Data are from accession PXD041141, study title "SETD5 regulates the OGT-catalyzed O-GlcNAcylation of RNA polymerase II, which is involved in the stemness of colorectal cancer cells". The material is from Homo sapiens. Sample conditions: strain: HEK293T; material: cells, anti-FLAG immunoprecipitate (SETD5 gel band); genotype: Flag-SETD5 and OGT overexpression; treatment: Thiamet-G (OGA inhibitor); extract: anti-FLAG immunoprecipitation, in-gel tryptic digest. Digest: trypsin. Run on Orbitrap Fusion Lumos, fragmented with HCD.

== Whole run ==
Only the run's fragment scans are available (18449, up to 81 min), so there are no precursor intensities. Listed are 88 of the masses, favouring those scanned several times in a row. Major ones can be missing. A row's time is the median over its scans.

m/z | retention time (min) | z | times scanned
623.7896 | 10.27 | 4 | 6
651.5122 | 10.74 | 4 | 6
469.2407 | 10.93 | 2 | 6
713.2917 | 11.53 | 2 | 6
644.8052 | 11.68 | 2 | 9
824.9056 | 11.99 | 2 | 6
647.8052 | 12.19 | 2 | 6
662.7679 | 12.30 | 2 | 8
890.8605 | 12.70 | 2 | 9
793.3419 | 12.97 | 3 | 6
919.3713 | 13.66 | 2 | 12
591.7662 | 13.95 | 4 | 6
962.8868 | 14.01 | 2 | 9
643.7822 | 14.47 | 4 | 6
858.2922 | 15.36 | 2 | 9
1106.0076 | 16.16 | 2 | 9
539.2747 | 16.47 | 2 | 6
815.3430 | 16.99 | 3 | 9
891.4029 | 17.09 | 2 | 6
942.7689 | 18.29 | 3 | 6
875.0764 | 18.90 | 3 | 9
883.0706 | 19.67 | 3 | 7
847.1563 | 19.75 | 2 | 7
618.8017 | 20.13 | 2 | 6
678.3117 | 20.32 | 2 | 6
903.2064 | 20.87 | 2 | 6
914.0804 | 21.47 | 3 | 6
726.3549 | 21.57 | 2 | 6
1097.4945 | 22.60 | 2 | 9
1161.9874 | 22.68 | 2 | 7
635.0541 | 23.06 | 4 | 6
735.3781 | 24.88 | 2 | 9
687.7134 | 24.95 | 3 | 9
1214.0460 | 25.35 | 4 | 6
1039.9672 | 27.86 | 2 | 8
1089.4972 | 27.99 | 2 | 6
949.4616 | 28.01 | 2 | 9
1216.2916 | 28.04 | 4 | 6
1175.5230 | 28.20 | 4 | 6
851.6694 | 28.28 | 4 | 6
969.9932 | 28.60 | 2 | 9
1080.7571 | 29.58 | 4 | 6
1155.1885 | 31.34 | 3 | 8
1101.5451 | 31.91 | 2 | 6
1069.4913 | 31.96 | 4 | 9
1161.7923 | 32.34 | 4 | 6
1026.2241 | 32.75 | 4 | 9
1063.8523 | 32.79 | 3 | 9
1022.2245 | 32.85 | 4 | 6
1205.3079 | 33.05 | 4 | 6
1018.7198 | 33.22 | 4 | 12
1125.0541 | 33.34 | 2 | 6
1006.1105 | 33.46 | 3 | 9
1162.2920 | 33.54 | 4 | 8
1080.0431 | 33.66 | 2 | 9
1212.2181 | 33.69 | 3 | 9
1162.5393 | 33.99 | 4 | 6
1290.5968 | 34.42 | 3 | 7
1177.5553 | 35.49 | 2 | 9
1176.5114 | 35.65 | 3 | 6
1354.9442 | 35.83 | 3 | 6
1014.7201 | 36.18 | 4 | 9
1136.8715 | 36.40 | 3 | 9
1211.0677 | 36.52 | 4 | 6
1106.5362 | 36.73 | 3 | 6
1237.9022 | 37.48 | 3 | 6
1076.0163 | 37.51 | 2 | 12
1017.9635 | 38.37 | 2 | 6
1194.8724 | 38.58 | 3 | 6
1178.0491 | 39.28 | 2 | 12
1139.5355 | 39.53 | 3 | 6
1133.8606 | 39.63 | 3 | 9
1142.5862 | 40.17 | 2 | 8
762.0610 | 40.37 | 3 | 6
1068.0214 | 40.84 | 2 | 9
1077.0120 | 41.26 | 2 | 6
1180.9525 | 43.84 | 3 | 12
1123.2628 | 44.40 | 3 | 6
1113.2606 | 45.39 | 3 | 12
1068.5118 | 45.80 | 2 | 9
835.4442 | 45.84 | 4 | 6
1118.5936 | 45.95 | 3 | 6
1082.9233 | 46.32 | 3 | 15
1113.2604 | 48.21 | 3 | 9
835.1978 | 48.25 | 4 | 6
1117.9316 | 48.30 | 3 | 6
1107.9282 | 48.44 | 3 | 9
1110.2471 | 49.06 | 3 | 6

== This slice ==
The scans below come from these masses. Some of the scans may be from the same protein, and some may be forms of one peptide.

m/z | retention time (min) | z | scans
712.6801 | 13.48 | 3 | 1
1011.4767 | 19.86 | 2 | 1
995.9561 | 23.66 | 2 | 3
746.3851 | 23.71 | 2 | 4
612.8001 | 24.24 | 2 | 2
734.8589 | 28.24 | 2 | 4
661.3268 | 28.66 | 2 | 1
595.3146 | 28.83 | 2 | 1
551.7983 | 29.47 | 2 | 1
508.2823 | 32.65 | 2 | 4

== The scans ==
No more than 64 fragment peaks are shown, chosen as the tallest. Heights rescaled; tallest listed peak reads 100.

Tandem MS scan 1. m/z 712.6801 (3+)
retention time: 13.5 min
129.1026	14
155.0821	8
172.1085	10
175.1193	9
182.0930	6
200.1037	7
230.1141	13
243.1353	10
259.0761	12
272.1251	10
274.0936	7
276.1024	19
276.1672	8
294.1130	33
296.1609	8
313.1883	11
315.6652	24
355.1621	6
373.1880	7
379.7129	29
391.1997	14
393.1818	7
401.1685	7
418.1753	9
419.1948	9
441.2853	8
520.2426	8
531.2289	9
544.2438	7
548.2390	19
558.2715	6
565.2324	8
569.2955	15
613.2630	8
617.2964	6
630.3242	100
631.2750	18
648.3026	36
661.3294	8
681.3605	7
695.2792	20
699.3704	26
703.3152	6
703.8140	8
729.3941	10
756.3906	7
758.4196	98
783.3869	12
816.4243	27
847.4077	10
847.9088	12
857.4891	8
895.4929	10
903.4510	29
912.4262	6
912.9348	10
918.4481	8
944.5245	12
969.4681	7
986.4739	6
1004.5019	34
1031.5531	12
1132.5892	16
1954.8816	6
Fragment assignments: 175.1193 y1; 276.1672 y2; 630.3242 y5; 315.6652 y5^2; 729.3941 y6; 816.4243 y7; 903.4510 y8; 1004.5019 y9; 441.2853 b4; 699.3704 b6; 756.3906 b7; 617.2964 b11^2; 558.2715 y10-NH3^2; 681.3605 b6-H2O; 986.4739 b9-H2O; 313.1883 int. QAL; 355.1621 int. PQE
Putative IDs: {"KQALEEGM(+15.99)TQTSSVPQETR": 0.99}

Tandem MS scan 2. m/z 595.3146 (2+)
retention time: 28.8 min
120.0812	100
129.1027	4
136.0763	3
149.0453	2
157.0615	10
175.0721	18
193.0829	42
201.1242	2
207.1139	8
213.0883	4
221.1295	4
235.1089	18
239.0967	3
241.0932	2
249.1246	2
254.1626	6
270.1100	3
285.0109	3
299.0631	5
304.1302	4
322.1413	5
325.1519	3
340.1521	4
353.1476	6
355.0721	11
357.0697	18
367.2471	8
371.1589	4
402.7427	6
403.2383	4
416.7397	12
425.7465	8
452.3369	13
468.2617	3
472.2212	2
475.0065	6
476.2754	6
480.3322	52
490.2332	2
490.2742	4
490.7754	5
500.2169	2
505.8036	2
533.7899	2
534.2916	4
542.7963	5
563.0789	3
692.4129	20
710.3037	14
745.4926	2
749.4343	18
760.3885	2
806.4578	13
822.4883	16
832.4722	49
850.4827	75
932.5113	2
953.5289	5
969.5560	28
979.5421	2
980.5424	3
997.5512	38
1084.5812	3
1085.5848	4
Fragment assignments: 193.0829 y2; 340.1521 y3; 710.3037 y7; 254.1626 b2; 367.2471 b3; 480.3322 b4; 692.4129 b6; 749.4343 b7; 850.4827 b8; 425.7465 b8^2; 997.5512 b9; 1084.5812 b10; 542.7963 b10^2; 175.0721 y2-H2O; 322.1413 y3-H2O; 832.4722 b8-H2O; 416.7397 b8-H2O^2; 979.5421 b9-H2O; 490.2742 b9-H2O^2; 533.7899 b10-H2O^2; 452.3369 a4; 822.4883 a8; 969.5560 a9; 207.1139 int. FS-CO; 213.0883 int. PD; 221.1295 int. TF-CO; 235.1089 int. FS; 249.1246 int. TF; 270.1100 int. PDG; 371.1589 int. PDGT; 120.0812 F immonium; 490.7754 b9-H2O^2 isotope; 980.5424 b9-H2O isotope; 1085.5848 b10 isotope
Putative IDs: {"RPLLPDGTFSS": 0.99}

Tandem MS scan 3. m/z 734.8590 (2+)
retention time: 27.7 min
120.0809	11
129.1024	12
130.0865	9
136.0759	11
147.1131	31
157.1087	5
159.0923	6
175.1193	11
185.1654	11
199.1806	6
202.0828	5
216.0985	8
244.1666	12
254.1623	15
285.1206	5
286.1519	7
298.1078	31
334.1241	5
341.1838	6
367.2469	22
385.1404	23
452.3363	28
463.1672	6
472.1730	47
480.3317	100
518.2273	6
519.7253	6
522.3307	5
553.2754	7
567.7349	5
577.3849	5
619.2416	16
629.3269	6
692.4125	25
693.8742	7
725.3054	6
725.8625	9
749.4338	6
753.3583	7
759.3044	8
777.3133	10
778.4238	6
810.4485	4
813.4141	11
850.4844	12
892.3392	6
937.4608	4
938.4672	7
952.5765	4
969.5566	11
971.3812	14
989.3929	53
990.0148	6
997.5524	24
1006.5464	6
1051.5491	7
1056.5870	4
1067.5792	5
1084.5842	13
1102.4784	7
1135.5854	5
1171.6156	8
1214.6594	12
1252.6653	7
Against scan 2, this peptide measures about 279.09 Da heavier. Recurring here: that scan's b2, b3, b4, b6, b7, b8, b9 and b10. Shifted by that mass: scan 2's y2 to 472.1730 (y4 here), y3 to 619.2416 (y5 here), y7 to 989.3929 (y9 here).
Fragment assignments: 147.1131 y1; 298.1078 y2; 385.1404 y3; 472.1730 y4; 619.2416 y5; 777.3133 y7; 892.3392 y8; 989.3929 y9; 1102.4784 y10; 254.1623 b2; 367.2469 b3; 480.3317 b4; 577.3849 b5; 692.4125 b6; 749.4338 b7; 850.4844 b8; 997.5524 b9; 1084.5842 b10; 1171.6156 b11; 129.1024 y1-H2O; 130.0865 y1-NH3; 759.3044 y7-H2O; 971.3812 y9-H2O; 452.3363 a4; 969.5566 a9; 1056.5870 a10; 725.8625 prec-H2O^2; 518.2273 int. PDGTF; 120.0809 F immonium
Putative IDs: {"RPLLPDGTFSSC(+47.98)K": 0.90}

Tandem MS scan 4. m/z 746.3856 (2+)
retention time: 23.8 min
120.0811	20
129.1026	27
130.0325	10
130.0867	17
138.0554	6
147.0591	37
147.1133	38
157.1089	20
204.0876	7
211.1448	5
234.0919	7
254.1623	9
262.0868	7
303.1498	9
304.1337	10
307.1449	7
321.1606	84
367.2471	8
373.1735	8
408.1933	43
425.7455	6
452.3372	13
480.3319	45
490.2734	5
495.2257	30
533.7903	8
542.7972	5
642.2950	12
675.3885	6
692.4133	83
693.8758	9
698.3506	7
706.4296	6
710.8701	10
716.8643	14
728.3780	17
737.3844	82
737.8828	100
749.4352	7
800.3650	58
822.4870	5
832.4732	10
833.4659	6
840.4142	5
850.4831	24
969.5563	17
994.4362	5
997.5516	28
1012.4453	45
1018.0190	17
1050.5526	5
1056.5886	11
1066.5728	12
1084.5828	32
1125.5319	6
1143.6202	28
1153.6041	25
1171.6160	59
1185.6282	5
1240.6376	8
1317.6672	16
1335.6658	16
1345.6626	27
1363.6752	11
Compared with scan 3, this peptide measures about 23.05 Da heavier. Shared peaks include scan 3's b4, b6, b7, b8, b9, b10, b11 and y1. Shifted by that mass: scan 3's y2 to 321.1606, y3 to 408.1933, y4 to 495.2257, y5 to 642.2950, y7 to 800.3650.
Fragment assignments: 147.1133 y1; 321.1606 y2; 408.1933 y3; 495.2257 y4; 642.2950 y5; 800.3650 y7; 1012.4453 y9; 1125.5319 y10; 1335.6658 y12; 254.1623 b2; 367.2471 b3; 480.3319 b4; 692.4133 b6; 749.4352 b7; 850.4831 b8; 425.7455 b8^2; 997.5516 b9; 1084.5828 b10; 542.7972 b10^2; 1171.6160 b11; 1345.6626 b12; 129.1026 y1-H2O; 130.0867 y1-NH3; 303.1498 y2-H2O; 304.1337 y2-NH3; 994.4362 y9-H2O; 1317.6672 y12-H2O; 675.3885 b6-NH3; 832.4732 b8-H2O; 490.2734 b9-H2O^2; 1066.5728 b10-H2O; 533.7903 b10-H2O^2; 1153.6041 b11-H2O; 452.3372 a4; 822.4870 a8; 969.5563 a9; 1056.5886 a10; 1143.6202 a11; 737.3844 prec-H2O^2; 737.8828 prec-NH3^2; 211.1448 int. PL; 234.0919 int. SC(+71.04)-CO; 262.0868 int. SC(+71.04); 120.0811 F immonium
Putative IDs: {"RPLLPDGTFSSC(+71.04)K": 0.90}

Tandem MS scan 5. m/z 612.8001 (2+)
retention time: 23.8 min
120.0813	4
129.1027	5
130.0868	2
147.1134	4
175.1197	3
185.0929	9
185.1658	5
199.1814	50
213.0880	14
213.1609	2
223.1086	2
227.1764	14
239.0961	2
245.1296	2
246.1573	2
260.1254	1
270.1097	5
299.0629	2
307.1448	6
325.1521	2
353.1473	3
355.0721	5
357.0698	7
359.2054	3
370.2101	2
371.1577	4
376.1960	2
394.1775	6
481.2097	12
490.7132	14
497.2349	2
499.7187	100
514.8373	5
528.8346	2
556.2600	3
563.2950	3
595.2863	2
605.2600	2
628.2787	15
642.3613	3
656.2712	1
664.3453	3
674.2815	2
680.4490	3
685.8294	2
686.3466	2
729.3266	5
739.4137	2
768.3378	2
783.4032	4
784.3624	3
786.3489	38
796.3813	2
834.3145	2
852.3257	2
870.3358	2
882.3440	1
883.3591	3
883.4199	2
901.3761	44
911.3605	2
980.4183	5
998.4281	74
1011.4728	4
Fragment assignments: 147.1134 y1; 307.1448 y2; 394.1775 y3; 481.2097 y4; 628.2787 y5; 729.3266 y6; 786.3489 y7; 901.3761 y8; 998.4281 y9; 499.7187 y9^2; 556.2600 y10^2; 227.1764 b2; 129.1027 y1-H2O; 130.0868 y1-NH3; 768.3378 y7-H2O; 883.3591 y8-H2O; 980.4183 y9-H2O; 490.7132 y9-H2O^2; 199.1814 a2; 185.0929 int. PD-CO; 213.0880 int. PD; 270.1097 int. PDG; 371.1577 int. PDGT; 605.2600 int. PDGTFS; 120.0813 F immonium
Putative IDs: {"LLPDGTFSSC(+57.02)K": 0.99}

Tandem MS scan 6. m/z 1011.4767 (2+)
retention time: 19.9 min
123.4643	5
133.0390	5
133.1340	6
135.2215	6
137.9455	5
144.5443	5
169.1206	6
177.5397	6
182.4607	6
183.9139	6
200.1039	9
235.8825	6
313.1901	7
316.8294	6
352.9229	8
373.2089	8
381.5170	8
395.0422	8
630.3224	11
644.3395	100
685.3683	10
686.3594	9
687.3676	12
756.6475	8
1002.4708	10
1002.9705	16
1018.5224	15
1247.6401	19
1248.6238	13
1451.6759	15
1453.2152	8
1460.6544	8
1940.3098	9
Fragment assignments: 644.3395 y5; 1018.5224 y9; 1247.6401 y11; 1451.6759 y13; 200.1039 b2; 313.1901 b3; 1002.4708 prec-H2O^2; 1002.9705 prec-NH3^2
Putative IDs: {"QALEEGM(+15.99)TQTSSVPQE(+14.02)TR": 0.30, "QALEEGM(+15.99)TQTSSVPQETR(+14.02)": 0.05}
Localization is not certain.

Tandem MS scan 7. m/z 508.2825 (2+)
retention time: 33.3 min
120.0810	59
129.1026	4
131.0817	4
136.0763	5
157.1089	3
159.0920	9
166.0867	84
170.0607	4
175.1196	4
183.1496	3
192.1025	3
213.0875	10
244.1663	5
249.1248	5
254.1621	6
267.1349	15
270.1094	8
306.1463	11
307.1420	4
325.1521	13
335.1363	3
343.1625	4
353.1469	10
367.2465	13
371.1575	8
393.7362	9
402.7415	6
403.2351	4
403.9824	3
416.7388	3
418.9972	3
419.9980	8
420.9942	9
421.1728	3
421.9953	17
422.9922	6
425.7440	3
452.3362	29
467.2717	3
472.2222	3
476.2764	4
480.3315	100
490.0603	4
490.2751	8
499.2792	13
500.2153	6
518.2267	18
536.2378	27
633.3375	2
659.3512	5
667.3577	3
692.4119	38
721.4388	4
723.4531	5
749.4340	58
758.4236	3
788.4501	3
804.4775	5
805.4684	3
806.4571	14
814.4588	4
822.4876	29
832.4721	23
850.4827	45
Relative to scan 2, this peptide measures about 174.06 Da lighter. Recurring here: scan 2's b2, b3, b4, b6, b7, b8 and b8^2. Shifted by that mass: that scan's y3 to 166.0867 (y1 here), y7 to 536.2378 (y5 here).
Fragment assignments: 166.0867 y1; 267.1349 y2; 536.2378 y5; 254.1621 b2; 367.2465 b3; 480.3315 b4; 692.4119 b6; 749.4340 b7; 850.4827 b8; 425.7440 b8^2; 249.1248 y2-H2O; 306.1463 y3-H2O; 421.1728 y4-H2O; 518.2267 y5-H2O; 832.4721 b8-H2O; 416.7388 b8-H2O^2; 452.3362 a4; 721.4388 a7; 822.4876 a8; 499.2792 prec-H2O^2; 213.0875 int. PD; 270.1094 int. PDG; 371.1575 int. PDGT; 120.0810 F immonium
Putative IDs: {"RPLLPDGTF": 0.99}

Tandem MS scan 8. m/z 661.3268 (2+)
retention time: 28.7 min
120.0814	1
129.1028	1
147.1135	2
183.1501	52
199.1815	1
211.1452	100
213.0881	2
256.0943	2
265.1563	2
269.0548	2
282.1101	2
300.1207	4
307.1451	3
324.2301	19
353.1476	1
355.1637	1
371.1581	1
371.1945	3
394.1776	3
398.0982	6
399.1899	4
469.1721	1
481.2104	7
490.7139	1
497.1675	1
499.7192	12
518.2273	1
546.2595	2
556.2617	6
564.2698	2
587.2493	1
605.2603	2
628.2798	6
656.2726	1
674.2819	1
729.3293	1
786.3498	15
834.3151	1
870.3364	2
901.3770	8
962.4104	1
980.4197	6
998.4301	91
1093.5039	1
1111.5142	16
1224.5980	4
Relative to scan 5, this peptide measures about 97.05 Da heavier. Recurring here: scan 5's y4, y5, y6, y7, y8, y9, y9^2 and y10^2. Moved by the same mass: scan 5's b2 to 324.2301 (b3 here).
Fragment assignments: 147.1135 y1; 307.1451 y2; 394.1776 y3; 481.2104 y4; 628.2798 y5; 729.3293 y6; 786.3498 y7; 901.3770 y8; 998.4301 y9; 499.7192 y9^2; 1111.5142 y10; 556.2617 y10^2; 1224.5980 y11; 211.1452 b2; 324.2301 b3; 129.1028 y1-H2O; 980.4197 y9-H2O; 490.7139 y9-H2O^2; 1093.5039 y10-H2O; 183.1501 a2; 213.0881 int. PD; 371.1581 int. PDGT; 518.2273 int. PDGTF; 605.2603 int. PDGTFS; 120.0814 F immonium
Putative IDs: {"PLLPDGTFSSC(+57.02)K": 0.99}

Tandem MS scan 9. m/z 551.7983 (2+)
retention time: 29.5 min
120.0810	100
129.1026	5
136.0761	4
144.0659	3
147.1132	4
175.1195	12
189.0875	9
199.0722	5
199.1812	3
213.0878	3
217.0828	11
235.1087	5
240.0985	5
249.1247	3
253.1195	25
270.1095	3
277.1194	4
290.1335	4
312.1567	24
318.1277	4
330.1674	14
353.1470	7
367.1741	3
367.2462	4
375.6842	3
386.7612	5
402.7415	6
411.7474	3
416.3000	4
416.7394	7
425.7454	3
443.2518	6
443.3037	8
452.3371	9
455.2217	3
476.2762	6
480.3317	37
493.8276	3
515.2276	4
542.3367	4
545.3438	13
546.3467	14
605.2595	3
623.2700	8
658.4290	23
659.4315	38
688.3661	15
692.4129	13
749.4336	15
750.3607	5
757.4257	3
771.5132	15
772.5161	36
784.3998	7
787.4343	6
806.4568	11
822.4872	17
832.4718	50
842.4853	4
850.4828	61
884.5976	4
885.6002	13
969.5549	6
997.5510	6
Relative to scan 7, the neutral mass is about 87.03 Da heavier. The peaks in common include that scan's b3, b4, b6, b7, b8 and b8^2. Shifted by that mass: that scan's y1 to 253.1195 (y2 here), y5 to 623.2700 (y6 here).
Fragment assignments: 253.1195 y2; 623.2700 y6; 367.2462 b3; 480.3317 b4; 692.4129 b6; 749.4336 b7; 850.4828 b8; 425.7454 b8^2; 997.5510 b9; 235.1087 y2-H2O; 605.2595 y6-H2O; 832.4718 b8-H2O; 416.7394 b8-H2O^2; 452.3371 a4; 822.4872 a8; 969.5549 a9; 213.0878 int. PD; 249.1247 int. TF; 270.1095 int. PDG; 120.0810 F immonium
Putative IDs: {"RPLLPDGTFS": 0.99}

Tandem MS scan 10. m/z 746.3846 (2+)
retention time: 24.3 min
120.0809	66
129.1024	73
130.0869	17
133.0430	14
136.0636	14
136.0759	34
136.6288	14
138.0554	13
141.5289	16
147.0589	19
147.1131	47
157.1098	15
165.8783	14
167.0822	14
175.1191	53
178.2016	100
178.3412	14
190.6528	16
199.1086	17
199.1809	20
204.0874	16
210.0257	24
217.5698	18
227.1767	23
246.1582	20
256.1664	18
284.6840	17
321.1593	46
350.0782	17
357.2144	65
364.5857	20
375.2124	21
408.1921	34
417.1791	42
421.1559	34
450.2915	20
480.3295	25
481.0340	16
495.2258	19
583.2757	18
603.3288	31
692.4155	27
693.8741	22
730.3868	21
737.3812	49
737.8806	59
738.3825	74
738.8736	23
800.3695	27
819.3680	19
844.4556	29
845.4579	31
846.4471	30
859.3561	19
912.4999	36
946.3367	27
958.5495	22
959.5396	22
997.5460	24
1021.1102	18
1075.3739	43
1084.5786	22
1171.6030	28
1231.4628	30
The same precursor as scan 4 and at about the same time. Recurring here: that scan's b9, b10, b11, y1, y2, y3, y4 and y7.
Fragment assignments: 147.1131 y1; 321.1593 y2; 408.1921 y3; 495.2258 y4; 800.3695 y7; 480.3295 b4; 692.4155 b6; 997.5460 b9; 1084.5786 b10; 1171.6030 b11; 129.1024 y1-H2O; 130.0869 y1-NH3; 737.3812 prec-H2O^2; 737.8806 prec-NH3^2; 120.0809 F immonium; 738.3825 prec-NH3^2 isotope
Putative IDs: {"RPLLPDGTFSSC(+71.04)K": 0.90}

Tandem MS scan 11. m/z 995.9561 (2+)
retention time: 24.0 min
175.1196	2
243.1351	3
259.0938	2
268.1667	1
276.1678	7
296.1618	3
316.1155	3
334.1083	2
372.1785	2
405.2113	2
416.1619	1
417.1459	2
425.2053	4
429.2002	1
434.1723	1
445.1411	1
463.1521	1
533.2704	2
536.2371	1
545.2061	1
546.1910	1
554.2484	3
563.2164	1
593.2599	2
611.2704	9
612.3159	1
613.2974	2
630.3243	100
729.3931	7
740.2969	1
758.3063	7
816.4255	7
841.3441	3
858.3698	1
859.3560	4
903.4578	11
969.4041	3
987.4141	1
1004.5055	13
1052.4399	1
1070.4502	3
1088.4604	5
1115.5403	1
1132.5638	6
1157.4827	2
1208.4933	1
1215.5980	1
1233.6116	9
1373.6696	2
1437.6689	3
Against scan 1, the neutral mass is about 145.12 Da lighter. Recurring here: scan 1's y1, y2, y5, y6, y7, y8 and y9. Shifted by that mass: that scan's b4 to 296.1618 (b3 here), b6 to 554.2484 (b5 here), b7 to 611.2704 (b6 here).
Fragment assignments: 175.1196 y1; 276.1678 y2; 405.2113 y3; 533.2704 y4; 630.3243 y5; 729.3931 y6; 816.4255 y7; 903.4578 y8; 1004.5055 y9; 1132.5638 y10; 1233.6116 y11; 1437.6689 y13; 296.1618 b3; 425.2053 b4; 554.2484 b5; 611.2704 b6; 758.3063 b7; 859.3560 b8; 987.4141 b9; 1088.4604 b10; 612.3159 y5-H2O; 613.2974 y5-NH3; 1115.5403 y10-NH3; 1215.5980 y11-H2O; 1373.6696 y13-CH4SO; 536.2371 b5-H2O; 593.2599 b6-H2O; 740.2969 b7-H2O; 841.3441 b8-H2O; 969.4041 b9-H2O; 1070.4502 b10-H2O; 1157.4827 b11-H2O; 268.1667 a3; 243.1351 int. LE; 259.0938 int. EE; 316.1155 int. EEG; 334.1083 int. EGM(+15.99); 372.1785 int. LEE; 429.2002 int. LEEG; 434.1723 int. GM(+15.99)TQ; 463.1521 int. EEGM(+15.99)
Putative IDs: {"(-17.03)-QALEEGM(+15.99)TQTSSVPQETR": 0.99}

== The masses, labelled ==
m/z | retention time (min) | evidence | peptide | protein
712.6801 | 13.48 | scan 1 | KQALEEGM(+15.99)TQTSSVPQETR | SETD5
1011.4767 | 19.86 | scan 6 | QALEEGM(+15.99)TQTSSVPQE(+14.02)TR (only a guess) | SETD5, if the peptide is right
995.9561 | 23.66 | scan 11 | (-17.03)-QALEEGM(+15.99)TQTSSVPQETR | SETD5
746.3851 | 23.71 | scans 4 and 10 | RPLLPDGTFSSC(+71.04)K | SETD5
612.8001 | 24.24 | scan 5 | LLPDGTFSSC(+57.02)K | SETD5
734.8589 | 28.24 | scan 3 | RPLLPDGTFSSC(+47.98)K | SETD5
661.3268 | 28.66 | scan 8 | PLLPDGTFSSC(+57.02)K | SETD5
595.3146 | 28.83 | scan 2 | RPLLPDGTFSS | SETD5
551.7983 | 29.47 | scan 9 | RPLLPDGTFS | SETD5
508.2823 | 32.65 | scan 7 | RPLLPDGTF | SETD5

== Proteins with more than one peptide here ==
- Scans 1, 2, 3, 4, 5, 7, 8, 9, 10 and 11: 8 peptides of Histone-lysine N-methyltransferase SETD5 (SETD5, Q9C0A6). These scans cover residues 769-781 and 786-804 of its 1442 residues. Scan 6 may belong here too.